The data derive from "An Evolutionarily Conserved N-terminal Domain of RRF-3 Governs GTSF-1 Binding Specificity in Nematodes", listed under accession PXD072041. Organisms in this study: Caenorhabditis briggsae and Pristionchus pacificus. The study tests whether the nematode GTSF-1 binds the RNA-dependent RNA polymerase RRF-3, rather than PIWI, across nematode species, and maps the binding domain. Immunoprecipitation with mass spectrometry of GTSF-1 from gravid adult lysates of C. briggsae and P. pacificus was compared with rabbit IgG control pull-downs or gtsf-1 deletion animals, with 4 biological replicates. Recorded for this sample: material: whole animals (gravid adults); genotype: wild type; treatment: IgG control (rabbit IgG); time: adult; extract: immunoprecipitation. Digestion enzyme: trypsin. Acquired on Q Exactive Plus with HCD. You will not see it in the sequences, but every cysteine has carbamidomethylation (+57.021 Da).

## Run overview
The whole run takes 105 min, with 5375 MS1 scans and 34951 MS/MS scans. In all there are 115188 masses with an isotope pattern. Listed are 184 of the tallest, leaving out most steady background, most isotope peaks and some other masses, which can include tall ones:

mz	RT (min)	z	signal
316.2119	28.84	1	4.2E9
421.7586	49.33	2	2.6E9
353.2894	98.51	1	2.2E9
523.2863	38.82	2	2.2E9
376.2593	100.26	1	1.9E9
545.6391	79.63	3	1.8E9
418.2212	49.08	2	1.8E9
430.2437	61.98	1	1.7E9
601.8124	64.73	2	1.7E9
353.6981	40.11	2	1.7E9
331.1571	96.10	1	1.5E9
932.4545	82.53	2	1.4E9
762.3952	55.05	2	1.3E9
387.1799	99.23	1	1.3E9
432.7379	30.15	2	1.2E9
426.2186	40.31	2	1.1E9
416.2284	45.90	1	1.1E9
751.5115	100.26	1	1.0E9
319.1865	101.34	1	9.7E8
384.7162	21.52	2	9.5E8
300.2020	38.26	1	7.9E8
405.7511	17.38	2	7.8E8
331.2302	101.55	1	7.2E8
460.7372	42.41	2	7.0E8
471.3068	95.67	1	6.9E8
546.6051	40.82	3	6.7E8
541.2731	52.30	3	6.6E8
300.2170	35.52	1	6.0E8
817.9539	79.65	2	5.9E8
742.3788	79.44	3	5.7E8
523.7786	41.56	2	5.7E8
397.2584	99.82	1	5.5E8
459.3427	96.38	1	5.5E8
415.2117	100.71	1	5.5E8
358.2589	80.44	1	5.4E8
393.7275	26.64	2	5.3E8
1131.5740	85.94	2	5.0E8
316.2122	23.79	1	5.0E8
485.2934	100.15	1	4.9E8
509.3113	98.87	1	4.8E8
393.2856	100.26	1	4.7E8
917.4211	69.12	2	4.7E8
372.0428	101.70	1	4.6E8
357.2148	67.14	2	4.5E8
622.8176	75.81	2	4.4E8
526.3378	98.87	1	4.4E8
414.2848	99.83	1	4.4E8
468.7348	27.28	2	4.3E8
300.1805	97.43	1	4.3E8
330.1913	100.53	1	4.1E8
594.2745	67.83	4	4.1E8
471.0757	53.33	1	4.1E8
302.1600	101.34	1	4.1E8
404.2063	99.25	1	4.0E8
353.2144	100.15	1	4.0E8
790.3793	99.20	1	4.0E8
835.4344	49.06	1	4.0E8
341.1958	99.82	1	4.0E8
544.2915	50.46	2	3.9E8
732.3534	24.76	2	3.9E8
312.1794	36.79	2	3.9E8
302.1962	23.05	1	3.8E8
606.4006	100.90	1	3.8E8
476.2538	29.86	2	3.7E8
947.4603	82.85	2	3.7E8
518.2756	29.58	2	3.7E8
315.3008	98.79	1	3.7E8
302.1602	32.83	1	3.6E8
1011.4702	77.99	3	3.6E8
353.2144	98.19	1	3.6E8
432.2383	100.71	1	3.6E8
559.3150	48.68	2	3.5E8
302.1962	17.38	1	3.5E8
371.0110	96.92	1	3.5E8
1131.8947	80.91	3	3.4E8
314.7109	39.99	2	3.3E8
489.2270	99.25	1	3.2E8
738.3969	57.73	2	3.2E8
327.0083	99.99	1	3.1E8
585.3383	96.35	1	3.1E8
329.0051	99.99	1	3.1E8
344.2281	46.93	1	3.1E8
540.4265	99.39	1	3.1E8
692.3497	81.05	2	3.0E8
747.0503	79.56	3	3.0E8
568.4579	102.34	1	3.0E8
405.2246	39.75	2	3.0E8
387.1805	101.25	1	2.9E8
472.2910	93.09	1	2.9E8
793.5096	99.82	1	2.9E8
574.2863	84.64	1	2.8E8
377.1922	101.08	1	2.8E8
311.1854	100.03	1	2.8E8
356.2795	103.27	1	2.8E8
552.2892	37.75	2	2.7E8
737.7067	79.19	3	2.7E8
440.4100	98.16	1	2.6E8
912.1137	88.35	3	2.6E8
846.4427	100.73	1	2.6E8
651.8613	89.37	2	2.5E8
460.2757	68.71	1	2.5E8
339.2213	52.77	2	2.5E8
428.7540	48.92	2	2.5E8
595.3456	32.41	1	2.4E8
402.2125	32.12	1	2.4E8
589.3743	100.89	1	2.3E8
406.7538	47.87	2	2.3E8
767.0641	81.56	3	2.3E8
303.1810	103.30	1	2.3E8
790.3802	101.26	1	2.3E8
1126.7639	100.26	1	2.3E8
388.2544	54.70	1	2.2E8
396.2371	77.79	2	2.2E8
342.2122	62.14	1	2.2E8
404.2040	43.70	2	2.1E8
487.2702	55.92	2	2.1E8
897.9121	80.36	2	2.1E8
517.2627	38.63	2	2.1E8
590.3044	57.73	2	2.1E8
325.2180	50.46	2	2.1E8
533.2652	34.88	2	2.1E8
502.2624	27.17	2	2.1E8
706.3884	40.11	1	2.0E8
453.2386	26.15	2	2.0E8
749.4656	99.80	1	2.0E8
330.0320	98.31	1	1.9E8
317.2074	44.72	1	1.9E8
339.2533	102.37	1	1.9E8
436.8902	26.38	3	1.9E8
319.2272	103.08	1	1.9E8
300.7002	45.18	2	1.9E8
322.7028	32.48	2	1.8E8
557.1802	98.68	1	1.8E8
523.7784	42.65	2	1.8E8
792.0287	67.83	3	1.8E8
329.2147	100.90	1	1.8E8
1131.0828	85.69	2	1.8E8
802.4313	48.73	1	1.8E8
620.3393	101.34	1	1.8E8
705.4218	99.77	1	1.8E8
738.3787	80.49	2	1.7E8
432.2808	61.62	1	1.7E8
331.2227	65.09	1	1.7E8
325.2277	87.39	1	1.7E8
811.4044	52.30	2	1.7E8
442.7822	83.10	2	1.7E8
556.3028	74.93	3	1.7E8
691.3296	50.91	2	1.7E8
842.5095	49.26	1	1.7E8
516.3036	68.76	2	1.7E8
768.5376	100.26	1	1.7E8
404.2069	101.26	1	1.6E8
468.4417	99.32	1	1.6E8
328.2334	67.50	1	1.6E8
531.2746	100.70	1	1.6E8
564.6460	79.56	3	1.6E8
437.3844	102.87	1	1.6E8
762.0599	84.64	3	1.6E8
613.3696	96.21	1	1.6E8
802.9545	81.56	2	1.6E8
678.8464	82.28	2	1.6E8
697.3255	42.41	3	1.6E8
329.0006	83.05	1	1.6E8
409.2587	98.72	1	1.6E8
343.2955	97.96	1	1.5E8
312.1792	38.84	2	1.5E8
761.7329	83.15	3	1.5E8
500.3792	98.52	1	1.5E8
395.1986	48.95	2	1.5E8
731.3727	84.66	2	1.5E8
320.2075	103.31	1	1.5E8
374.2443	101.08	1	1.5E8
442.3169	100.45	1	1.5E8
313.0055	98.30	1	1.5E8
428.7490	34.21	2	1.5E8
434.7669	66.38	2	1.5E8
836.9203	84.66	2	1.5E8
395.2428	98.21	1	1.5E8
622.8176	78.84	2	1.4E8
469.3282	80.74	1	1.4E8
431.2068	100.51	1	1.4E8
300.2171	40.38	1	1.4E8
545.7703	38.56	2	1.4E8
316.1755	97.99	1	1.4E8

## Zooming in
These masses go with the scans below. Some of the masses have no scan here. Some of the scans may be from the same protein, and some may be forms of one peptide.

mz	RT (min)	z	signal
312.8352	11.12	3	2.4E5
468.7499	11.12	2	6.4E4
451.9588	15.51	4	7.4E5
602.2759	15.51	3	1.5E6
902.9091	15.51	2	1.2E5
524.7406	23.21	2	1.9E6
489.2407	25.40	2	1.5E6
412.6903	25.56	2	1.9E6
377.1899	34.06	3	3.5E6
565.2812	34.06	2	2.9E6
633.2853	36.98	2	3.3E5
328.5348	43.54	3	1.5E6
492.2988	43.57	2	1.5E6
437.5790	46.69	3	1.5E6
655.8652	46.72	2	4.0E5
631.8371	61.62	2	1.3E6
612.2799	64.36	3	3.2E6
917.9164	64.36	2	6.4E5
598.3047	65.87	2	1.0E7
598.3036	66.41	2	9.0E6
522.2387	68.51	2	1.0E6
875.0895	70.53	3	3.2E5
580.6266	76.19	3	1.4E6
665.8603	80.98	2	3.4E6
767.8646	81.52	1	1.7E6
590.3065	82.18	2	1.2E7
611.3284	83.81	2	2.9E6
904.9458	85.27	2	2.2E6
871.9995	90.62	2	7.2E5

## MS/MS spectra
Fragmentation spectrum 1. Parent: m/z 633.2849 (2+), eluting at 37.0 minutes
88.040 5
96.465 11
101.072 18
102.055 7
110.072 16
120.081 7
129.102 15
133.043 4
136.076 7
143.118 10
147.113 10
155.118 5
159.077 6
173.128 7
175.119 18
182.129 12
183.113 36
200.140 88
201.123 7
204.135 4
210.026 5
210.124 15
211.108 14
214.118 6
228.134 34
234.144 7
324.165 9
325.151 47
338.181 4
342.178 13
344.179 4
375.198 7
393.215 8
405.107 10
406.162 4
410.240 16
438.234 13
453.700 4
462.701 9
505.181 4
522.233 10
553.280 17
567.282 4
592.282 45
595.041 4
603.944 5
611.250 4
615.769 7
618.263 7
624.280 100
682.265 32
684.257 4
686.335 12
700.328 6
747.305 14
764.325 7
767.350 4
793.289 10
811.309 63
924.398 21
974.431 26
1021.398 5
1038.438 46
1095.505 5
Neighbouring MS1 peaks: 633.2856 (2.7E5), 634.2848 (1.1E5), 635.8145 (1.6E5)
ID: QVNIECM[Oxidation]AER
Confidence: 99%
Other contenders: none
Source protein: Acyl carrier protein (WBGene00091851, A0A2A6BXU7, Pristionchus pacificus)
Annotation: 101.072 a1, 102.055 imm. E, 133.043 imm. C(cam), 175.119 y1, 200.140 a2, 210.124 b2-H2O, 211.108 b2-NH3, 214.118 internal VN, 228.134 b2, 324.165 b3-H2O, 325.151 b3-NH3, 342.178 b3, 375.198 y3, 406.162 y6++, 438.234 b4-NH3, 453.700 y7-H2O++, 462.701 y7++, 522.233 y4, 567.282 b5-NH3, 624.280 parent-H2O++, 682.265 y5, 793.289 y6-H2O, 811.309 y6, 924.398 y7, 1021.398 y8-NH3, 1038.438 y8

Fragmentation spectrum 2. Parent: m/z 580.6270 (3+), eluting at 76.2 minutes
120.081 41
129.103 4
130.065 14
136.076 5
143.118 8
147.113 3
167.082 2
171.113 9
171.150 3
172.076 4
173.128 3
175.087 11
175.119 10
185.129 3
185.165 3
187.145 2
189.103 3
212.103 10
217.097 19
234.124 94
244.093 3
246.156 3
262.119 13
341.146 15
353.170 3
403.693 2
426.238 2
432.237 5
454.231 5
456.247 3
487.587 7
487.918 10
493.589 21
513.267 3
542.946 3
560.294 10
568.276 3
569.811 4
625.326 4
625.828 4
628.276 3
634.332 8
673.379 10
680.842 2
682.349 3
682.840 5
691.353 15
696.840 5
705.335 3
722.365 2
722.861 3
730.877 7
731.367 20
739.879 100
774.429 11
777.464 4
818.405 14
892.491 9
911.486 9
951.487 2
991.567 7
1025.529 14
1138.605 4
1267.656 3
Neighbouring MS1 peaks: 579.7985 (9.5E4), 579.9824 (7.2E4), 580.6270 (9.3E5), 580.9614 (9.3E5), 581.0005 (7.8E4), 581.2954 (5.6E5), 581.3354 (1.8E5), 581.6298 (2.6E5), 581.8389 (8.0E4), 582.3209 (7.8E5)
ID: NFPNEINHTIQWAR
Confidence: 99%
Other contenders: none
Source protein: Acyl carrier protein (WBGene00091851, A0A2A6BXU7, Pristionchus pacificus)
Annotation: 120.081 imm. F, 175.119 y1, 212.103 internal PN, 234.124 a2, 244.093 internal NE, 246.156 y2, 262.119 b2, 341.146 internal PNE, 432.237 y3, 454.231 internal PNEI, 456.247 y7++, 493.589 y12+++, 513.267 y8++, 560.294 y4, 568.276 internal PNEIN, 569.811 y9++, 625.326 y10-H2O++, 625.828 y10-H2O++ iso1, 634.332 y10++, 673.379 y5, 682.349 y11-H2O++, 682.840 y11-NH3++, 691.353 y11++, 705.335 internal PNEINH, 730.877 y12-H2O++, 731.367 y12-NH3++, 739.879 y12++, 774.429 y6, 911.486 y7, 1025.529 y8, 1138.605 y9, 1267.656 y10

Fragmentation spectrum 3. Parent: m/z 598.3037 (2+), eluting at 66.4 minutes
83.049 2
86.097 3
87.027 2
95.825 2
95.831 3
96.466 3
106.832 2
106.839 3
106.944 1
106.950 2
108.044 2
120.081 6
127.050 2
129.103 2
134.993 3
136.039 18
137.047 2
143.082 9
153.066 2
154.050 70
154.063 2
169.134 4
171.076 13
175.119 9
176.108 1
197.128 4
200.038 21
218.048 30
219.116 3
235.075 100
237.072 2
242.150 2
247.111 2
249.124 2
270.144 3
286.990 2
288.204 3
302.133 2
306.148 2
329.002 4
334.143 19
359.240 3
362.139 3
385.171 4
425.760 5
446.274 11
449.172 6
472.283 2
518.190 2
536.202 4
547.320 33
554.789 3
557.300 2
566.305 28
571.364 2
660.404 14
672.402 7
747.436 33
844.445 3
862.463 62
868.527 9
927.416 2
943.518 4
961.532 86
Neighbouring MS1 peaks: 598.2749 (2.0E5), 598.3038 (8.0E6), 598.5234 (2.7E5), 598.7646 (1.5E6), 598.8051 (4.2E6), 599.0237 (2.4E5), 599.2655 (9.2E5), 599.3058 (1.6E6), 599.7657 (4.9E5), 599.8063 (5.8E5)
ID: SM[Oxidation]VDSITSALR
Confidence: 99%
Other contenders: none
Source protein: Uncharacterized protein (WBGene00103107, A0A454XRW9, Pristionchus pacificus)
Annotation: 86.097 imm. L/I, 171.076 b2-CH4SO, 175.119 y1, 219.116 internal M[Oxidation]V-CO, 235.075 b2, 247.111 internal M[Oxidation]V, 270.144 b3-CH4SO, 288.204 y2, 302.133 internal VDS, 306.148 a3, 334.143 b3, 359.240 y3, 362.139 internal M[Oxidation]VD, 385.171 b4-CH4SO, 446.274 y4, 449.172 b4, 518.190 b5-H2O, 536.202 b5, 547.320 y5, 554.789 y10++, 566.305 parent-CH4SO++, 660.404 y6, 747.436 y7, 844.445 y8-H2O, 862.463 y8, 943.518 y9-H2O, 961.532 y9

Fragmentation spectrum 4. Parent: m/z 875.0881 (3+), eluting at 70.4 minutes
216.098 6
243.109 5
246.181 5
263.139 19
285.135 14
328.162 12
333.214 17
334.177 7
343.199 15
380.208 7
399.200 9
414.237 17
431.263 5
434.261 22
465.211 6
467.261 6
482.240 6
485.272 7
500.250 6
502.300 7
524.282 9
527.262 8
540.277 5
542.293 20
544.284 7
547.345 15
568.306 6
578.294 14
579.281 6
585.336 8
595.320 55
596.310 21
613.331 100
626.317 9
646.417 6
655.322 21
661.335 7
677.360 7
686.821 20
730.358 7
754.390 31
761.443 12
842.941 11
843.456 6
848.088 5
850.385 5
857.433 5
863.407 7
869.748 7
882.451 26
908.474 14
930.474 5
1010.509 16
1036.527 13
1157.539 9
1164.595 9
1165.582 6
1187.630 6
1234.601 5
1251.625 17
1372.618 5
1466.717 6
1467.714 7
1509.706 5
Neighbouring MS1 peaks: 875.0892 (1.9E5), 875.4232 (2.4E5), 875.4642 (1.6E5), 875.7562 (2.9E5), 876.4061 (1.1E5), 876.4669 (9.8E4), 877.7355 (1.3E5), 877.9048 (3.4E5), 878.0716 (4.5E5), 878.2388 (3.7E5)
ID: HFLEQVQQM[Oxidation]NTSQQM[Oxidation]DVLTSVK
Confidence: 99%
Other contenders: none
Source protein: Acyl carrier protein (WBGene00091851, A0A2A6BXU7, Pristionchus pacificus)
Annotation: 216.098 internal NT, 246.181 y2, 285.135 b2, 328.162 b5++, 333.214 y3, 380.208 b3-H2O, 434.261 y4, 527.262 b4, 547.345 y5, 579.281 b9++, 626.317 y11++, 646.417 y6, 655.322 b5, 686.821 b11++, 754.390 b6, 761.443 y7, 882.451 b7, 908.474 y8, 1010.509 b8, 1036.527 y9, 1157.539 b9, 1164.595 y10, 1187.630 y11-CH4SO, 1234.601 y11-NH3, 1251.625 y11, 1372.618 b11, 1466.717 y13, 1467.714 y13 iso1

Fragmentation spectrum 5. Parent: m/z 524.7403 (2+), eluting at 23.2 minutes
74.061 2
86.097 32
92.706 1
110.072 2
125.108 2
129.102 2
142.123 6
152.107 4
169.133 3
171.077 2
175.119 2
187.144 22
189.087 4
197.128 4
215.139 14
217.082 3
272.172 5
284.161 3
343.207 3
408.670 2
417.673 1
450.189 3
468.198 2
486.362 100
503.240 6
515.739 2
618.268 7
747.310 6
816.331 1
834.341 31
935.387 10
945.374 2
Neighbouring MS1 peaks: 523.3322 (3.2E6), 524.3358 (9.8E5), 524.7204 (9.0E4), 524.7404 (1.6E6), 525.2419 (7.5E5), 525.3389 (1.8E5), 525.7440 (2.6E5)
ID: LTSEDCAPR
Confidence: 99%
Other contenders: none
Source protein: Acyl carrier protein (WBGene00091851, A0A2A6BXU7, Pristionchus pacificus)
Annotation: 74.061 imm. T, 86.097 imm. L/I, 171.077 internal TS-H2O, 175.119 y1, 187.144 a2, 189.087 internal TS, 197.128 b2-H2O, 215.139 b2, 217.082 internal SE, 272.172 y2, 284.161 b3-H2O, 343.207 y3, 408.670 y7-H2O++, 417.673 y7++, 468.198 y8++, 503.240 y4, 515.739 parent-H2O++, 618.268 y5, 747.310 y6, 816.331 y7-H2O, 834.341 y7, 935.387 y8

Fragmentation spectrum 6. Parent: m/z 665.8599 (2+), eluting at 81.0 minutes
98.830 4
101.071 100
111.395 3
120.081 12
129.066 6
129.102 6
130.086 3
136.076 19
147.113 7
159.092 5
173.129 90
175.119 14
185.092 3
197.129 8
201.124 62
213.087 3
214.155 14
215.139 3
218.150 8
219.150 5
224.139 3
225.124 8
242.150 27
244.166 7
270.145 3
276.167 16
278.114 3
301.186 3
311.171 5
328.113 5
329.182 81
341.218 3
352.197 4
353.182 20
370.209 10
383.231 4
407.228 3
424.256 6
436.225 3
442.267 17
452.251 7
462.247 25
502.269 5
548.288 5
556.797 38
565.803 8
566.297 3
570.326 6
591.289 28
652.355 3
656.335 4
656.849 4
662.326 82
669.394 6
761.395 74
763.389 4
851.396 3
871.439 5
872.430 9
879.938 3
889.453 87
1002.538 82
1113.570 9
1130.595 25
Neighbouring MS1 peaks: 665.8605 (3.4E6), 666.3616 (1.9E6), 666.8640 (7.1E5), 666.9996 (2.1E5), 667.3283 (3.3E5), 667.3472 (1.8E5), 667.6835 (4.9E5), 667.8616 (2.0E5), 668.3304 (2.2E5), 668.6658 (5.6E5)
ID: SLQLQVAEWTR
Confidence: 99%
Other contenders: none
Source protein: Acyl carrier protein (WBGene00091851, A0A2A6BXU7, Pristionchus pacificus)
Annotation: 101.071 imm. Q, 159.092 imm. W, 173.129 a2, 175.119 y1, 201.124 b2, 214.155 internal LQ-CO, 242.150 internal LQ, 276.167 y2, 301.186 a3, 311.171 b3-H2O, 329.182 b3, 341.218 internal LQV, 370.209 internal QLQ, 424.256 b4-H2O, 436.225 y7-H2O++, 442.267 b4, 462.247 y3, 556.797 y9-H2O++, 565.803 y9++, 570.326 b5, 591.289 y4, 656.849 parent-H2O++, 662.326 y5, 669.394 b6, 761.395 y6, 871.439 y7-H2O, 872.430 y7-NH3, 889.453 y7, 1002.538 y8, 1113.570 y9-NH3, 1130.595 y9

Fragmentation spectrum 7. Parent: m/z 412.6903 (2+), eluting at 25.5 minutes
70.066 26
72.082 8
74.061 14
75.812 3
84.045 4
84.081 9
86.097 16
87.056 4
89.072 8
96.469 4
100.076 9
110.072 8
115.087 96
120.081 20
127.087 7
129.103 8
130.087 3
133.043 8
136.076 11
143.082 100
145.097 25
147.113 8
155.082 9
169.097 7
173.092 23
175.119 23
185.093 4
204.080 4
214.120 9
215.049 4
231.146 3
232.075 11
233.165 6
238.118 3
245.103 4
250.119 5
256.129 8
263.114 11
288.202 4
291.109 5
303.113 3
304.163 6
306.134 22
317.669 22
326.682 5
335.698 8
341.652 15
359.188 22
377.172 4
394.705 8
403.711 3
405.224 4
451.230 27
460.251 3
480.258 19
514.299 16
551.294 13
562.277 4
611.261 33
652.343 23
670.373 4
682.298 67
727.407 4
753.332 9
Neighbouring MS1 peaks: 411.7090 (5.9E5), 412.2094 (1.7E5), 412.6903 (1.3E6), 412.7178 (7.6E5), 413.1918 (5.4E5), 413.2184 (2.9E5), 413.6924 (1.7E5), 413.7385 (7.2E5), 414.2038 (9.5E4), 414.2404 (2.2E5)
ID: AAACFER
Confidence: 99%
Other contenders: none
Source protein: Acyl carrier protein (WBGene00091851, A0A2A6BXU7, Pristionchus pacificus)
Annotation: 84.045 imm. E-H2O, 115.087 a2, 120.081 imm. F, 133.043 imm. C(cam), 143.082 b2, 175.119 y1, 204.080 internal AC-CO, 214.120 b3, 232.075 internal AC, 303.113 internal AAC, 304.163 y2, 306.134 y4++, 341.652 y5++, 377.172 y6++, 451.230 y3, 611.261 y4, 682.298 y5, 753.332 y6

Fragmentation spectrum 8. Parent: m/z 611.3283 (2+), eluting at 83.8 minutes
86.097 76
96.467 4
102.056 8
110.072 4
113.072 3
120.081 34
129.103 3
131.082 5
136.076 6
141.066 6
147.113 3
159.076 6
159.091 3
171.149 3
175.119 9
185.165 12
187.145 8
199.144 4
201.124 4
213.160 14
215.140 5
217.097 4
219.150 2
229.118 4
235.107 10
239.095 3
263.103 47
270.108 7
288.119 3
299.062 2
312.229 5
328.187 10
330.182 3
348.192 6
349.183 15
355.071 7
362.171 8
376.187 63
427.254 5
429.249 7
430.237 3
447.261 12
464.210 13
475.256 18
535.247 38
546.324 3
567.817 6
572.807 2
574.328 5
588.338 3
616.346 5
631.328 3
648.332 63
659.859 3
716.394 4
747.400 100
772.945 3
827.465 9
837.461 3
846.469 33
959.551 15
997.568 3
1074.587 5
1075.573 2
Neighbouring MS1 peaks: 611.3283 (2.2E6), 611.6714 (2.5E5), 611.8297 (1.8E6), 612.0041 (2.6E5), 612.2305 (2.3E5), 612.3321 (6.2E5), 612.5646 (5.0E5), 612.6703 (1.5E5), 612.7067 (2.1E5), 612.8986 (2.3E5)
ID: FDLVVLADSSR
Confidence: 99%
Other contenders: none
Source protein: Acyl carrier protein (WBGene00091851, A0A2A6BXU7, Pristionchus pacificus)
Annotation: 86.097 imm. L/I, 120.081 imm. F, 171.149 internal VV-CO, 175.119 y1, 185.165 internal LV-CO, 199.144 internal VV, 201.124 internal DL-CO, 213.160 internal LV, 229.118 internal DL, 235.107 a2, 263.103 b2, 312.229 internal LVV, 328.187 internal DLV, 348.192 a3, 349.183 y3, 376.187 b3, 427.254 internal DLVV, 447.261 a4, 464.210 y4, 475.256 b4, 535.247 y5, 574.328 b5, 648.332 y6, 747.400 y7, 846.469 y8, 959.551 y9, 1074.587 y10

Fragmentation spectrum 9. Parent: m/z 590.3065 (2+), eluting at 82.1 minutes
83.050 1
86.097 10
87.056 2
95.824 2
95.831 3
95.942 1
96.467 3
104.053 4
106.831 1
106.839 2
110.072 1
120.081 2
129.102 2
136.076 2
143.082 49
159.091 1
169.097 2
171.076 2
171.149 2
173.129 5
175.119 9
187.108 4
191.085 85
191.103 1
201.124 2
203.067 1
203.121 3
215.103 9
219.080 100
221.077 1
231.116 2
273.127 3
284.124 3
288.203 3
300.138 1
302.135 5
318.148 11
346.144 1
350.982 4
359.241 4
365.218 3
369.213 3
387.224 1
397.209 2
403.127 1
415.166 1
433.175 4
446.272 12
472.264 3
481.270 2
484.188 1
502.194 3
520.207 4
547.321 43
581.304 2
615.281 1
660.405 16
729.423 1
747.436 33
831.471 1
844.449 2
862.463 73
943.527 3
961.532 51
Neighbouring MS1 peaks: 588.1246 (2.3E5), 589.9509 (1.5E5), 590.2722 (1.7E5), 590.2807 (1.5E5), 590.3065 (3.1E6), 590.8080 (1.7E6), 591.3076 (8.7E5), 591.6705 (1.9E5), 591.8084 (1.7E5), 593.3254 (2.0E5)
Relative to scan 3, this peptide measures about 15.99 Da lighter. Recurring here: scan 3's y2, y3, y4, y5, y6, y7, y8 and y9. Moved by the same mass: that scan's b2 to 219.080, b3 to 318.148, b4 to 433.175, b5 to 520.207.
ID: SMVDSITSALR
Confidence: 99%
Other contenders: none
Source protein: Uncharacterized protein (WBGene00103107, A0A454XRW9, Pristionchus pacificus)
Annotation: 86.097 imm. L/I, 104.053 imm. M, 173.129 internal SI-CO, 175.119 y1, 187.108 internal VD-CO, 191.085 a2, 201.124 internal SI, 203.067 internal DS, 203.121 internal MV-CO, 215.103 internal VD, 219.080 b2, 231.116 internal MV, 284.124 internal VDS-H2O, 288.203 y2, 300.138 b3-H2O, 302.135 internal VDS, 318.148 b3, 346.144 internal MVD, 359.241 y3, 365.218 y7-H2O++, 415.166 b4-H2O, 433.175 b4, 446.272 y4, 472.264 y9-H2O++, 481.270 y9++, 502.194 b5-H2O, 520.207 b5, 547.321 y5, 581.304 parent-H2O++, 615.281 b6-H2O, 660.405 y6, 729.423 y7-H2O, 747.436 y7, 844.449 y8-H2O, 862.463 y8, 943.527 y9-H2O, 961.532 y9

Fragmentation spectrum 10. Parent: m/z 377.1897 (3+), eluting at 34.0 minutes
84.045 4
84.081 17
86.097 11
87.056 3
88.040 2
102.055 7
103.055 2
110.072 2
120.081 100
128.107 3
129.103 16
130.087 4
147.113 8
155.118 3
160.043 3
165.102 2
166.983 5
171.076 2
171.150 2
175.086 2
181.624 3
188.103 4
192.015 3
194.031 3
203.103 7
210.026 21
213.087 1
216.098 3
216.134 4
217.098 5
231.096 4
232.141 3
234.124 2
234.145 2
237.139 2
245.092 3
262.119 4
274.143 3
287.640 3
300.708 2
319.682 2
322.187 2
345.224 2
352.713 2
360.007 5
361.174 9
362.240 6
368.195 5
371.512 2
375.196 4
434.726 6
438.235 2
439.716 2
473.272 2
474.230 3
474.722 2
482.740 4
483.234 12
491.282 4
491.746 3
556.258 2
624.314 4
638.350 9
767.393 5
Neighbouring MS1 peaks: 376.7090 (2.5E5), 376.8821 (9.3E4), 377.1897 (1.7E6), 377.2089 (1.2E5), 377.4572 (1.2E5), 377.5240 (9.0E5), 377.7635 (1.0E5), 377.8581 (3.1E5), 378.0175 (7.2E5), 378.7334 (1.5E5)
ID: FNTEFESKK
Confidence: 98%
Other contenders: none
Source protein: Uncharacterized protein (WBGene00103107, A0A454XRW9, Pristionchus pacificus)
Annotation: 84.045 imm. E-H2O, 84.081 imm. K-NH3, 87.056 imm. N, 102.055 imm. E, 120.081 imm. F, 129.103 y1-H2O, 130.087 y1-NH3, 147.113 y1, 181.624 y3++, 188.103 internal NT-CO, 203.103 internal TE-CO, 213.087 internal TE-H2O, 216.098 internal NT, 216.134 internal SK, 231.096 internal TE, 234.124 a2, 237.139 y4-H2O++, 245.092 b2-NH3, 262.119 b2, 319.682 y5++, 362.240 y3, 371.512 parent-NH3+++, 375.196 y6-H2O++, 434.726 y7++, 473.272 y4-H2O, 482.740 y8-H2O++, 483.234 y8-NH3++, 491.282 y4, 491.746 y8++, 638.350 y5, 767.393 y6

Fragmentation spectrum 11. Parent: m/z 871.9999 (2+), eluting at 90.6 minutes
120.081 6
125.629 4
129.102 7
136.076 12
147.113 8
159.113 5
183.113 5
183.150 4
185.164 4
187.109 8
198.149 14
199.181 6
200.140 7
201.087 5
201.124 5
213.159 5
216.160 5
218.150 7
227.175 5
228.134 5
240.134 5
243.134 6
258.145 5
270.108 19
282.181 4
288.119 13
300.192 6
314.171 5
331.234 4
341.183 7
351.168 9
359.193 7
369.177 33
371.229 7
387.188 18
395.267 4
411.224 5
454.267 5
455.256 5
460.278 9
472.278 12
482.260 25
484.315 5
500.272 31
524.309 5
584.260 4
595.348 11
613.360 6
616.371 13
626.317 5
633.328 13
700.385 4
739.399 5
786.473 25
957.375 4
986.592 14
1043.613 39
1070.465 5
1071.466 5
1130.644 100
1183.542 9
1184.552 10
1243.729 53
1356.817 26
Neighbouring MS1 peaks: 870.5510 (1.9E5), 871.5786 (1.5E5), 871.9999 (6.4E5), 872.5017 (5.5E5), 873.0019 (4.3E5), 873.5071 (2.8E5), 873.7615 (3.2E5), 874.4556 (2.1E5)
ID: EASVLISGLSGLGVELAK
Confidence: 99%
Other contenders: none
Source protein: Acyl carrier protein (WBGene00091851, A0A2A6BXU7, Pristionchus pacificus)
Annotation: 129.102 y1-H2O, 147.113 y1, 159.113 internal SV-CO, 185.164 internal VL-CO, 187.109 internal SV, 199.181 internal LI-CO, 200.140 y2-H2O, 201.087 b2, 201.124 y2-NH3, 213.159 internal VL, 218.150 y2, 227.175 internal LI, 228.134 internal GLG, 240.134 internal ASV-H2O, 243.134 internal EL, 258.145 internal ASV, 270.108 b3-H2O, 282.181 internal SVL-H2O, 288.119 b3, 300.192 internal SVL, 314.171 internal ELA, 331.234 y3, 359.193 a4, 369.177 b4-H2O, 371.229 internal ASVL, 387.188 b4, 460.278 y4, 472.278 a5, 482.260 b5-H2O, 500.272 b5, 595.348 b6-H2O, 613.360 b6, 616.371 y6, 700.385 b7, 739.399 b8-H2O, 786.473 y8, 986.592 y10, 1043.613 y11, 1130.644 y12, 1243.729 y13, 1356.817 y14

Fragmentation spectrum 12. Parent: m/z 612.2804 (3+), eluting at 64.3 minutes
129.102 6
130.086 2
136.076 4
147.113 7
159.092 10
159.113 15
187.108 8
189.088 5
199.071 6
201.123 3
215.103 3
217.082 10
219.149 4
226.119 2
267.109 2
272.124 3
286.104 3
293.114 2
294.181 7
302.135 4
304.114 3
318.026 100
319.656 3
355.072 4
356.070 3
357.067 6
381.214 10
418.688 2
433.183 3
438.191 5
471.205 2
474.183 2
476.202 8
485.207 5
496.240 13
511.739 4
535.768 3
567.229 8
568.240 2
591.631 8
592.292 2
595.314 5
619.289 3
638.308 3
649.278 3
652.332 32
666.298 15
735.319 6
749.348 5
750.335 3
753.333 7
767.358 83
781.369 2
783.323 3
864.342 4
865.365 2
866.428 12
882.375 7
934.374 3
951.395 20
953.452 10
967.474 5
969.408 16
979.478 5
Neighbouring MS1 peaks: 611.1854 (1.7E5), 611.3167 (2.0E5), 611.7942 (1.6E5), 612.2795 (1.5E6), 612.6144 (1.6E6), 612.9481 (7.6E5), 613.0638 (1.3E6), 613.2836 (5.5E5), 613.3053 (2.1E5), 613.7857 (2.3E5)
ID: WNHEVSESVDGVDSFK
Confidence: 99%
Other contenders: none
Source protein: a variant or close relative of Uncharacterized protein (WBGene00103107, A0A454XRW9, Pristionchus pacificus)
Annotation: 129.102 y1-H2O, 130.086 y1-NH3, 147.113 y1, 159.092 imm. W, 159.113 internal VS-CO, 187.108 internal VS, 189.088 internal SE-CO, 199.071 internal SE-H2O, 215.103 internal VD, 217.082 internal SE, 267.109 internal HE, 272.124 internal VDG, 286.104 internal SES-H2O, 294.181 y2, 302.135 internal SVD, 304.114 internal SES, 381.214 y3, 438.191 b3, 476.202 b8-H2O++, 485.207 b8++, 496.240 y4, 567.229 b4, 595.314 y5, 638.308 a5, 649.278 b5-NH3, 652.332 y6, 666.298 b5, 735.319 b6-H2O, 749.348 y7-H2O, 750.335 y7-NH3, 753.333 b6, 767.358 y7, 866.428 y8, 882.375 b7, 951.395 b8-H2O, 953.452 y9, 969.408 b8

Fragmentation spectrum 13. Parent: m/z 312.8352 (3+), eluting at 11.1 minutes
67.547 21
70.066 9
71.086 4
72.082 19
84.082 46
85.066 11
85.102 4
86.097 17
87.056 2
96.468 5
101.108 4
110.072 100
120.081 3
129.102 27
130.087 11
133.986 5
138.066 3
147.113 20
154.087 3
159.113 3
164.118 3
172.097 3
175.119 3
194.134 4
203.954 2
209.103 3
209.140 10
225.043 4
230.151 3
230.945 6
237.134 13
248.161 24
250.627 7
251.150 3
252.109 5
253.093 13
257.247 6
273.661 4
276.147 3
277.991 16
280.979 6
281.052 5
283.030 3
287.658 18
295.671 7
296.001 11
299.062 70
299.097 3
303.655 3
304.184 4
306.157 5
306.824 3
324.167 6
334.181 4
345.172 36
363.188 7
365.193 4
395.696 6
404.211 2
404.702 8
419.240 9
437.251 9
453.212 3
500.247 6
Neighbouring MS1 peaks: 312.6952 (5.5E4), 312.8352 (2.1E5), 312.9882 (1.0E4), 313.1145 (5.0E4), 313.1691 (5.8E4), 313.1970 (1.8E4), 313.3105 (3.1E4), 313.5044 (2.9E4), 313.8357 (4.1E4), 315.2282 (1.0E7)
ID: HVSIHDTK
Confidence: 99%
Other contenders: none
Source protein: Acyl carrier protein (WBGene00091851, A0A2A6BXU7, Pristionchus pacificus)
Annotation: 72.082 imm. V, 84.082 imm. K-NH3, 86.097 imm. L/I, 101.108 imm. K, 110.072 imm. H, 129.102 y1-H2O, 130.087 y1-NH3, 147.113 y1, 209.140 a2, 230.151 y2-H2O, 237.134 b2, 248.161 y2, 250.627 y4++, 251.150 internal IH, 253.093 internal HD, 287.658 b5++, 306.157 b3-H2O, 324.167 b3, 345.172 b6++, 363.188 y3, 395.696 b7++, 419.240 b4-H2O, 437.251 b4, 453.212 internal SIHD, 500.247 y4

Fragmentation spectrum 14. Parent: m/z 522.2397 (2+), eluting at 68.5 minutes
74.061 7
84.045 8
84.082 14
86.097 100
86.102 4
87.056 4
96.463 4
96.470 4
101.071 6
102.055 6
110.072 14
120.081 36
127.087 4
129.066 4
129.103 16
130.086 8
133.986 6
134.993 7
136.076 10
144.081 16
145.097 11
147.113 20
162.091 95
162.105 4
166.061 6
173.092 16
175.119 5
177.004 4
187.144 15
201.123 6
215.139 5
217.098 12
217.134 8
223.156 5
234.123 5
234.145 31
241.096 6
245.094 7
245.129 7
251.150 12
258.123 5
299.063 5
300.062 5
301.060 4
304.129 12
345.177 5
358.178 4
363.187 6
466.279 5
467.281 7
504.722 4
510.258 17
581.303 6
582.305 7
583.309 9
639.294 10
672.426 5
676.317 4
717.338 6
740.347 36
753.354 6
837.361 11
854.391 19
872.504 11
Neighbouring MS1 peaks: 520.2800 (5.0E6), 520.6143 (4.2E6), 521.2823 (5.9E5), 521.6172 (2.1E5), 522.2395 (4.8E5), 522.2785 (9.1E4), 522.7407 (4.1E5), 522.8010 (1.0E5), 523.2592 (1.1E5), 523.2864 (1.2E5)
ID: [Acetyl]-FNTEFESK
Confidence: 85%
Other contenders: something else, 15%
Source protein: Uncharacterized protein (WBGene00103107, A0A454XRW9, Pristionchus pacificus)
Annotation: 74.061 imm. T, 84.045 imm. E-H2O, 84.082 imm. K-NH3, 87.056 imm. N, 102.055 imm. E, 120.081 imm. F, 129.103 y1-H2O, 130.086 y1-NH3, 147.113 y1, 162.091 a1, 234.145 y2, 304.129 b2, 345.177 y3-H2O, 363.187 y3, 510.258 y4, 639.294 y5, 740.347 y6, 837.361 y7-NH3, 854.391 y7

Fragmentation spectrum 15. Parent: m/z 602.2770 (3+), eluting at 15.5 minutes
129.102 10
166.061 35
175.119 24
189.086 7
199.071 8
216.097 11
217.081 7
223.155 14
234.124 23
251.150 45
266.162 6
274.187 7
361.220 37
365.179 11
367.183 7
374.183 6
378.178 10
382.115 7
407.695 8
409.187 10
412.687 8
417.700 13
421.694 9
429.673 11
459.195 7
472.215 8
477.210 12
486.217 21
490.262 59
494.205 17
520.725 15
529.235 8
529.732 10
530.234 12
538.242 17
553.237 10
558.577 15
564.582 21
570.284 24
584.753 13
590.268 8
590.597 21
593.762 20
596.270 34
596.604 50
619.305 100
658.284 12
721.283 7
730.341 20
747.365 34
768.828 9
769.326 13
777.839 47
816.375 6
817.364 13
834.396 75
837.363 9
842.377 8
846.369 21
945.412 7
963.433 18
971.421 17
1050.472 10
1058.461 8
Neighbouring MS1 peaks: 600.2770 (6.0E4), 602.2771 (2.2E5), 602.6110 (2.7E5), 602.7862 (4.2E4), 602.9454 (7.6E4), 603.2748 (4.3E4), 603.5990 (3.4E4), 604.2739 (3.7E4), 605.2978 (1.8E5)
ID: IHKECSSESQEESVR
Confidence: 99%
Other contenders: none
Source protein: Uncharacterized protein (WBGene00103107, A0A454XRW9, Pristionchus pacificus)
Annotation: 175.119 y1, 189.086 internal SE-CO, 199.071 internal SE-H2O, 216.097 internal SQ, 217.081 internal SE, 223.155 a2, 251.150 b2, 266.162 internal HK, 274.187 y2, 361.220 y3, 365.179 y6-H2O++, 374.183 y6++, 378.178 b6++, 409.187 y7-NH3++, 412.687 b7-H2O++, 417.700 y7++, 421.694 b7++, 477.210 b8-H2O++, 486.217 b8++, 490.262 y4, 520.725 b9-H2O++, 529.732 b9++, 530.234 b9++ iso1, 564.582 y14+++, 584.753 b10-H2O++, 593.762 b10++, 596.270 parent-H2O+++, 596.604 parent-NH3+++, 619.305 y5, 658.284 b11++, 730.341 y6-NH3, 747.365 y6, 768.828 y13-H2O++, 769.326 y13-NH3++, 777.839 y13++, 817.364 y7-NH3, 834.396 y7, 837.363 y14-H2O++, 842.377 b7, 846.369 y14++, 963.433 y8, 971.421 b8, 1050.472 y9, 1058.461 b9

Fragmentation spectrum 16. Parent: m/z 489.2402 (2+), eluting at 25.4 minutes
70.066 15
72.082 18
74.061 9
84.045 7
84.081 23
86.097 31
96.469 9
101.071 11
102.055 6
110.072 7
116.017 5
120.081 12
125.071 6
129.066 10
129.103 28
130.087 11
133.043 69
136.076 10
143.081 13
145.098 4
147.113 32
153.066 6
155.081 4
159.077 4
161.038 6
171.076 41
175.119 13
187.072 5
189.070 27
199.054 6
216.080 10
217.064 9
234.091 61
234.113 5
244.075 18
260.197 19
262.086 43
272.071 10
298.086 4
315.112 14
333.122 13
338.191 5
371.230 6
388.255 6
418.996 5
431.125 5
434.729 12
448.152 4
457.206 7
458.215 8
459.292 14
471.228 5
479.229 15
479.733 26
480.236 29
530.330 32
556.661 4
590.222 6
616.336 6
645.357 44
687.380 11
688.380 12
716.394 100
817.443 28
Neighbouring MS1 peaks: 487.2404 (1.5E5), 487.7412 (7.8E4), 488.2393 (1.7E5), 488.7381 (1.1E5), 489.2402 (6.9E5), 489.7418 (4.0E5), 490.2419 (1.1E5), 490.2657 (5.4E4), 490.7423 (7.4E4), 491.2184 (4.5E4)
ID: CTADAAQLK
Confidence: 99%
Other contenders: none
Source protein: Acyl carrier protein (WBGene00091851, A0A2A6BXU7, Pristionchus pacificus)
Annotation: 74.061 imm. T, 84.045 imm. Q-NH3, 84.081 imm. K-NH3, 86.097 imm. L/I, 101.071 imm. Q, 129.103 y1-H2O, 130.087 y1-NH3, 133.043 a1, 143.081 internal AA, 147.113 y1, 159.077 internal AD-CO, 187.072 internal AD, 234.091 a2, 244.075 b2-H2O, 260.197 y2, 262.086 b2, 315.112 b3-H2O, 333.122 b3, 371.230 y3-NH3, 388.255 y3, 448.152 b4, 459.292 y4, 480.236 parent-H2O++, 530.330 y5, 590.222 b6, 645.357 y6, 716.394 y7, 817.443 y8

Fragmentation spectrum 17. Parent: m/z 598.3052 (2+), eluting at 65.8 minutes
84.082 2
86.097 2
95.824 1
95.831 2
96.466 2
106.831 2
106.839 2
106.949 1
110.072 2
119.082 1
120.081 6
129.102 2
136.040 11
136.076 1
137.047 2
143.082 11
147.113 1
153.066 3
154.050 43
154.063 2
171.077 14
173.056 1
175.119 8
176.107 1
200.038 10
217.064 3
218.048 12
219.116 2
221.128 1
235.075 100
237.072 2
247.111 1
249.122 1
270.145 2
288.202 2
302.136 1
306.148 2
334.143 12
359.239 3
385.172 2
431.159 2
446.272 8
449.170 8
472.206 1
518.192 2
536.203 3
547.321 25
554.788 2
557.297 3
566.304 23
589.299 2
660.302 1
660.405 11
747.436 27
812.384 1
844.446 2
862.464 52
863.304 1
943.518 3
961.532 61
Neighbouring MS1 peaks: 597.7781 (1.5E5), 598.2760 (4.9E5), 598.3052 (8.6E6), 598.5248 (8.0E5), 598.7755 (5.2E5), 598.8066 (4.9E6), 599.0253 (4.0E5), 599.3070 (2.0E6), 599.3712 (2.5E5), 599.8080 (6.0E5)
Same precursor as scan 3. Shared peaks include that scan's y3, y4, y5, y6, y7, y8, y9 and y10++.
ID: SM[Oxidation]VDSITSALR
Confidence: 99%
Other contenders: none
Source protein: Uncharacterized protein (WBGene00103107, A0A454XRW9, Pristionchus pacificus)
Annotation: 86.097 imm. L/I, 171.077 b2-CH4SO, 175.119 y1, 217.064 b2-H2O, 219.116 internal M[Oxidation]V-CO, 235.075 b2, 247.111 internal M[Oxidation]V, 270.145 b3-CH4SO, 288.202 y2, 302.136 internal VDS, 306.148 a3, 334.143 b3, 359.239 y3, 385.172 b4-CH4SO, 431.159 b4-H2O, 446.272 y4, 449.170 b4, 472.206 b5-CH4SO, 518.192 b5-H2O, 536.203 b5, 547.321 y5, 554.788 y10++, 566.304 parent-CH4SO++, 589.299 parent-H2O++, 660.405 y6, 747.436 y7, 844.446 y8-H2O, 862.464 y8, 943.518 y9-H2O, 961.532 y9

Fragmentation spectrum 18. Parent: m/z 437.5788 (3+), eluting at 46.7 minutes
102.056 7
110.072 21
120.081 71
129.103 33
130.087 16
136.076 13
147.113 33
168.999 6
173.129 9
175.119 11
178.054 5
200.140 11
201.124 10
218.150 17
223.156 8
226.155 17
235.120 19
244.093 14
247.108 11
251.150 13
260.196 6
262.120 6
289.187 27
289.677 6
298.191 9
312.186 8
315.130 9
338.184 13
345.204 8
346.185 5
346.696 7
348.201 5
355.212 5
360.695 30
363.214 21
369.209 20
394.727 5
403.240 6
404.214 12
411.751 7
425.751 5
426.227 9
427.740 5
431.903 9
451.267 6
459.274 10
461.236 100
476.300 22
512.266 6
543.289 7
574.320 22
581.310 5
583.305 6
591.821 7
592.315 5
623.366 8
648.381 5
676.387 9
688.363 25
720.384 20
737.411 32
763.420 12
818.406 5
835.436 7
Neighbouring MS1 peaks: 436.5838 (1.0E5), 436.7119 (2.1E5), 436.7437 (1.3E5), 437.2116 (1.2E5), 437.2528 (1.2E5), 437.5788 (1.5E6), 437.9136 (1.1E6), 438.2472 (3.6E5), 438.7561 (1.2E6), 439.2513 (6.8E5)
ID: KPHIFNIGDAAK
Confidence: 99%
Other contenders: none
Source protein: Acyl carrier protein (WBGene00091851, A0A2A6BXU7, Pristionchus pacificus)
Annotation: 110.072 imm. H, 120.081 imm. F, 129.103 y1-H2O, 130.087 y1-NH3, 147.113 y1, 200.140 y2-H2O, 201.124 y2-NH3, 218.150 y2, 223.156 internal HI-CO, 226.155 b2, 235.120 internal PH, 244.093 internal GDA, 251.150 internal HI, 262.120 internal FN, 289.187 y3, 312.186 b5++, 315.130 internal GDAA, 345.204 b3-H2O, 346.185 b3-NH3, 348.201 internal PHI, 360.695 b6-NH3++, 363.214 b3, 369.209 b6++, 404.214 y4, 425.751 b7++, 431.903 parent-NH3+++, 459.274 b4-NH3, 461.236 y5, 476.300 b4, 512.266 internal HIFN, 543.289 y10++, 574.320 y6, 583.305 y11-NH3++, 591.821 y11++, 623.366 b5, 688.363 y7, 720.384 b6-NH3, 737.411 b6, 818.406 y8-NH3, 835.436 y8

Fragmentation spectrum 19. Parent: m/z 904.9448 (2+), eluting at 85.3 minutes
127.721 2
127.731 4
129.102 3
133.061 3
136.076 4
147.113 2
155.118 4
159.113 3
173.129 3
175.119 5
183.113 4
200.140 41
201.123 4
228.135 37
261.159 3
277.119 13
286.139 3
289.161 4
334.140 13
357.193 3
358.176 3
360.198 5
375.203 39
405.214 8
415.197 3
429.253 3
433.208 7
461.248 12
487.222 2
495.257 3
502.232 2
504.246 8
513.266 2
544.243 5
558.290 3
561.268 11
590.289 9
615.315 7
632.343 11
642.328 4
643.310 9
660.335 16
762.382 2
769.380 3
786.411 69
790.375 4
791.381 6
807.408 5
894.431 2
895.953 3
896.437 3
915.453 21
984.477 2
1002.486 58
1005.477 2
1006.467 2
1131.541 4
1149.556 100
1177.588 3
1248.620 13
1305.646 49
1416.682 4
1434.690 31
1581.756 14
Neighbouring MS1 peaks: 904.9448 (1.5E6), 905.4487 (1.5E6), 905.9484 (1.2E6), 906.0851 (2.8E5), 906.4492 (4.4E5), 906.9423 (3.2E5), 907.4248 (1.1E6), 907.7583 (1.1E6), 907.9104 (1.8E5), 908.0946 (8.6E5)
ID: NLFEGVFSEPVETANR
Confidence: 99%
Other contenders: none
Source protein: Acyl carrier protein (WBGene00091851, A0A2A6BXU7, Pristionchus pacificus)
Annotation: 175.119 y1, 200.140 a2, 228.135 b2, 261.159 internal LF, 277.119 internal FE, 286.139 internal EGV, 289.161 y2, 334.140 internal FEG, 357.193 b3-H2O, 358.176 b3-NH3, 360.198 y3, 375.203 b3, 433.208 internal FEGV, 461.248 y4, 487.222 b4-NH3, 504.246 b4, 544.243 b5-NH3, 561.268 b5, 590.289 y5, 632.343 a6, 642.328 b6-H2O, 643.310 b6-NH3, 660.335 b6, 769.380 y7-NH3, 786.411 y7, 790.375 b7-NH3, 791.381 y14++, 807.408 b7, 894.431 b8, 896.437 parent-NH3++, 915.453 y8, 984.477 y9-H2O, 1002.486 y9, 1005.477 b9-H2O, 1131.541 y10-H2O, 1149.556 y10, 1248.620 y11, 1305.646 y12, 1416.682 y13-H2O, 1434.690 y13, 1581.756 y14

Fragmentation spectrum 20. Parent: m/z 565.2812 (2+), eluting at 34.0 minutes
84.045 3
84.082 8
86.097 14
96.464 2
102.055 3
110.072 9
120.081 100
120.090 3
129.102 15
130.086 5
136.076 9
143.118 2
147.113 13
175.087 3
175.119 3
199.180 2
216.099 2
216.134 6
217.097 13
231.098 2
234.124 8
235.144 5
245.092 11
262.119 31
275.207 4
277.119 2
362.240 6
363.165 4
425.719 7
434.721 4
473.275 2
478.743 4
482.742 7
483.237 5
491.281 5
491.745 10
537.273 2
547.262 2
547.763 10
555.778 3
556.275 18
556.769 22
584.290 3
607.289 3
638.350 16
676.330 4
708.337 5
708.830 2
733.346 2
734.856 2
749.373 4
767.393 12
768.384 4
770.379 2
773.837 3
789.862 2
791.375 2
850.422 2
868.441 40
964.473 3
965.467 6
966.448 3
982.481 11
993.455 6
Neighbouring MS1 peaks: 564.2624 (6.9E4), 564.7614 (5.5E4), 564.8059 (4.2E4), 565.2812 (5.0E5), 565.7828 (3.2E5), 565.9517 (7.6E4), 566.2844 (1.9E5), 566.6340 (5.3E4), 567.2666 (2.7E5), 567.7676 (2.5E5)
The same neutral mass as scan 10, in a different charge state and at about the same time. Recurring here: that scan's b2, y1, y3, y4, y5, y6, y7++ and y8++.
ID: FNTEFESKK
Confidence: 99%
Other contenders: none
Source protein: Uncharacterized protein (WBGene00103107, A0A454XRW9, Pristionchus pacificus)
Annotation: 84.045 imm. E-H2O, 84.082 imm. K-NH3, 102.055 imm. E, 120.081 imm. F, 129.102 y1-H2O, 130.086 y1-NH3, 147.113 y1, 216.099 internal NT, 216.134 internal SK, 231.098 internal TE, 234.124 a2, 245.092 b2-NH3, 262.119 b2, 275.207 y2, 277.119 internal EF, 362.240 y3, 363.165 b3, 425.719 y7-H2O++, 434.721 y7++, 473.275 y4-H2O, 482.742 y8-H2O++, 491.281 y4, 491.745 y8++, 556.275 parent-H2O++, 556.769 parent-NH3++, 638.350 y5, 767.393 y6, 850.422 y7-H2O, 868.441 y7, 964.473 y8-H2O, 982.481 y8

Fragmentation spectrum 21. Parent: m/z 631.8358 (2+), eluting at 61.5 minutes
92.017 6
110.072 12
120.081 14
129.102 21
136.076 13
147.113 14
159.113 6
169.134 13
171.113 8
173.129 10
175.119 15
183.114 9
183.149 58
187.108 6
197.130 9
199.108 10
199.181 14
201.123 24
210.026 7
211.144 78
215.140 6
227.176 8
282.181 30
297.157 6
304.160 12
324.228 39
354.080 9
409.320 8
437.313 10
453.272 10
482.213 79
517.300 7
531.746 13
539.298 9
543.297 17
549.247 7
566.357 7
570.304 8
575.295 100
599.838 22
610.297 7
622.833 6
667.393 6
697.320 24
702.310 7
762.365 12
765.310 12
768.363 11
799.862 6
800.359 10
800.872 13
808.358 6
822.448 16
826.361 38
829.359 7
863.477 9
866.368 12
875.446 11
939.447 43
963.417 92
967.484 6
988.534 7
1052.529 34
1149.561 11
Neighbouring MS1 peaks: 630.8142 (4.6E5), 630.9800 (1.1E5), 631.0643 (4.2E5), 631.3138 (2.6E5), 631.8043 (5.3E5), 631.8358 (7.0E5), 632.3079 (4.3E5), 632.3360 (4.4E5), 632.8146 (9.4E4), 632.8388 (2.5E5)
ID: LPLLESGTM[Oxidation]GTK
Confidence: 99%
Other contenders: none
Source protein: Acyl carrier protein (WBGene00091851, A0A2A6BXU7, Pristionchus pacificus)
Annotation: 129.102 y1-H2O, 147.113 y1, 183.149 a2, 199.181 internal LL-CO, 211.144 b2, 227.176 internal LL, 324.228 b3, 409.320 a4, 437.313 b4, 453.272 internal PLLE, 543.297 y11-CH4SO++, 566.357 b5, 575.295 y11++, 599.838 parent-CH4SO++, 622.833 parent-H2O++, 697.320 y7, 762.365 y8-CH4SO, 808.358 y8-H2O, 826.361 y8, 875.446 y9-CH4SO, 939.447 y9, 988.534 y10-CH4SO, 1052.529 y10

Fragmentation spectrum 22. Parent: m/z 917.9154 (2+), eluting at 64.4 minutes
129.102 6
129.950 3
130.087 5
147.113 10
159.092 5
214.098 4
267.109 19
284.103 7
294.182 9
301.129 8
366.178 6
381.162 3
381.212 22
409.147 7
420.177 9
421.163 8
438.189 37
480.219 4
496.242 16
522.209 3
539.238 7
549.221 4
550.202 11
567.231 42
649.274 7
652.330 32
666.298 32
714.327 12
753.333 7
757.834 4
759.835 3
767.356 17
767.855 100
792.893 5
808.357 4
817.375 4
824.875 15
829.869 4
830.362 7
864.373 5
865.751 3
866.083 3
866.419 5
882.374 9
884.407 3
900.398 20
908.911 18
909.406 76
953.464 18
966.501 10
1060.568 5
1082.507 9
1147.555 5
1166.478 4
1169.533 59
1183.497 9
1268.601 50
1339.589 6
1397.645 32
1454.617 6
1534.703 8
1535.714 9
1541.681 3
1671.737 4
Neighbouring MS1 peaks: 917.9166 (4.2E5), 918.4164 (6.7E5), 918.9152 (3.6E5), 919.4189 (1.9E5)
Same neutral mass as scan 12, in a different charge state and at about the same time. Shared peaks include that scan's y1, y2, y3, y4, y6, y7, y8 and y9.
ID: WNHEVSESVDGVDSFK
Confidence: 99%
Other contenders: none
Source protein: a variant or close relative of Uncharacterized protein (WBGene00103107, A0A454XRW9, Pristionchus pacificus)
Annotation: 129.102 y1-H2O, 130.087 y1-NH3, 147.113 y1, 159.092 imm. W, 267.109 internal HE, 284.103 b2-NH3, 294.182 y2, 301.129 b2, 366.178 internal HEV, 381.212 y3, 420.177 b3-H2O, 421.163 b3-NH3, 438.189 b3, 480.219 internal NHEV, 496.242 y4, 539.238 a4, 549.221 b4-H2O, 550.202 b4-NH3, 567.231 b4, 649.274 b5-NH3, 652.330 y6, 666.298 b5, 753.333 b6, 767.356 y7, 767.855 y14++, 824.875 y15++, 864.373 b7-H2O, 866.419 y8, 882.374 b7, 908.911 parent-H2O++, 909.406 parent-NH3++, 953.464 y9, 1082.507 y10, 1166.478 b10-NH3, 1169.533 y11, 1183.497 b10, 1268.601 y12, 1339.589 b12, 1397.645 y13, 1454.617 b13, 1534.703 y14, 1535.714 y14 iso1

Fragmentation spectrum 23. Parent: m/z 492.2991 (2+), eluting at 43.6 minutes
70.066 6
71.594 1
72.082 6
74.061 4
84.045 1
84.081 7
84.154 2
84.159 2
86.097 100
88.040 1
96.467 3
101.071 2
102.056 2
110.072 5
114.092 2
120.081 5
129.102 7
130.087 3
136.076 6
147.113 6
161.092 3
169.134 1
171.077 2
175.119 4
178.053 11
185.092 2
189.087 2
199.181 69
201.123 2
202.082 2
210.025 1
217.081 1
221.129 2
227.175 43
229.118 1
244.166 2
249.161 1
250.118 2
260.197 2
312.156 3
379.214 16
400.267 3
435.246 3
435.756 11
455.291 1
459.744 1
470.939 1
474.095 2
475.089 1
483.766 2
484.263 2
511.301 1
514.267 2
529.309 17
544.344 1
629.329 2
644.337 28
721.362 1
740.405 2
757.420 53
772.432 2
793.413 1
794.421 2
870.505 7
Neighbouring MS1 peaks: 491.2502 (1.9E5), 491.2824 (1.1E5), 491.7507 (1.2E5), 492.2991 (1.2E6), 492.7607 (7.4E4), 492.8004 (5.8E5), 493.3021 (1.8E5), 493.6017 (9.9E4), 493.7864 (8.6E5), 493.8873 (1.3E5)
ID: LLIDERPK
Confidence: 99%
Other contenders: none
Source protein: Acyl carrier protein (WBGene00091851, A0A2A6BXU7, Pristionchus pacificus)
Annotation: 70.066 imm. P, 84.045 imm. E-H2O, 84.081 imm. K-NH3, 86.097 imm. L/I, 88.040 imm. D, 102.056 imm. E, 129.102 y1-H2O, 130.087 y1-NH3, 147.113 y1, 199.181 a2, 201.123 internal ID-CO, 227.175 b2, 229.118 internal ID, 244.166 y2, 379.214 y6++, 400.267 y3, 435.756 y7++, 455.291 b4, 511.301 y4-H2O, 529.309 y4, 644.337 y5, 757.420 y6, 870.505 y7

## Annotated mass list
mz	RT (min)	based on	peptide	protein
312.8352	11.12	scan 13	HVSIHDTK	Acyl carrier protein (A0A2A6BXU7)
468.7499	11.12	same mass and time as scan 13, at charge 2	HVSIHDTK	Acyl carrier protein (A0A2A6BXU7)
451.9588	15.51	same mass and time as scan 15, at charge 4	IHKECSSESQEESVR	Uncharacterized protein (A0A454XRW9)
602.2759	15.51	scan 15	IHKECSSESQEESVR	Uncharacterized protein (A0A454XRW9)
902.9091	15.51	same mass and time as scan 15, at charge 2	IHKECSSESQEESVR	Uncharacterized protein (A0A454XRW9)
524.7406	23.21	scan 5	LTSEDCAPR	Acyl carrier protein (A0A2A6BXU7)
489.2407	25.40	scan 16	CTADAAQLK	Acyl carrier protein (A0A2A6BXU7)
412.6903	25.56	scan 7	AAACFER	Acyl carrier protein (A0A2A6BXU7)
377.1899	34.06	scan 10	FNTEFESKK	Uncharacterized protein (A0A454XRW9)
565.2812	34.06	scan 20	FNTEFESKK	Uncharacterized protein (A0A454XRW9)
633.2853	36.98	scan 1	QVNIECM[Oxidation]AER	Acyl carrier protein (A0A2A6BXU7)
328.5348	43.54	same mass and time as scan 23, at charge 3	LLIDERPK	Acyl carrier protein (A0A2A6BXU7)
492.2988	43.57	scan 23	LLIDERPK	Acyl carrier protein (A0A2A6BXU7)
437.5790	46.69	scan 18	KPHIFNIGDAAK	Acyl carrier protein (A0A2A6BXU7)
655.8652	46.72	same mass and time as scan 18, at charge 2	KPHIFNIGDAAK	Acyl carrier protein (A0A2A6BXU7)
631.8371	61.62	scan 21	LPLLESGTM[Oxidation]GTK	Acyl carrier protein (A0A2A6BXU7)
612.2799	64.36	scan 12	WNHEVSESVDGVDSFK	a variant or close relative of Uncharacterized protein (A0A454XRW9)
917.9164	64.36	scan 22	WNHEVSESVDGVDSFK	a variant or close relative of Uncharacterized protein (A0A454XRW9)
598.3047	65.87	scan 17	SM[Oxidation]VDSITSALR	Uncharacterized protein (A0A454XRW9)
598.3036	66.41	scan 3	SM[Oxidation]VDSITSALR	Uncharacterized protein (A0A454XRW9)
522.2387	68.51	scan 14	[Acetyl]-FNTEFESK	Uncharacterized protein (A0A454XRW9)
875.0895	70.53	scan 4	HFLEQVQQM[Oxidation]NTSQQM[Oxidation]DVLTSVK	Acyl carrier protein (A0A2A6BXU7)
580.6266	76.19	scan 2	NFPNEINHTIQWAR	Acyl carrier protein (A0A2A6BXU7)
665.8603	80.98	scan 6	SLQLQVAEWTR	Acyl carrier protein (A0A2A6BXU7)
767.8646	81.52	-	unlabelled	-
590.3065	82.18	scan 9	SMVDSITSALR	Uncharacterized protein (A0A454XRW9)
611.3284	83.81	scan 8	FDLVVLADSSR	Acyl carrier protein (A0A2A6BXU7)
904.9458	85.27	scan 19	NLFEGVFSEPVETANR	Acyl carrier protein (A0A2A6BXU7)
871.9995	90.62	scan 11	EASVLISGLSGLGVELAK	Acyl carrier protein (A0A2A6BXU7)

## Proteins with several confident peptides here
- Scans 1, 2, 4, 5, 6, 7, 8, 11, 13, 16, 18, 19, 21 and 23: 14 peptides of Acyl carrier protein (WBGene00091851, A0A2A6BXU7, Pristionchus pacificus). These scans cover residues 2984-3001, 3010-3017, 3040-3046, 3071-3092, 3182-3193, 3263-3271, 3348-3356, 3451-3460, 3502-3513, 3545-3574, 3581-3602 and 3604-3611 of its 4023 residues.
- Scans 3, 9, 10, 12, 14, 15, 17, 20 and 22: 5 peptides of Uncharacterized protein (WBGene00103107, A0A454XRW9, Pristionchus pacificus) or of its close relatives.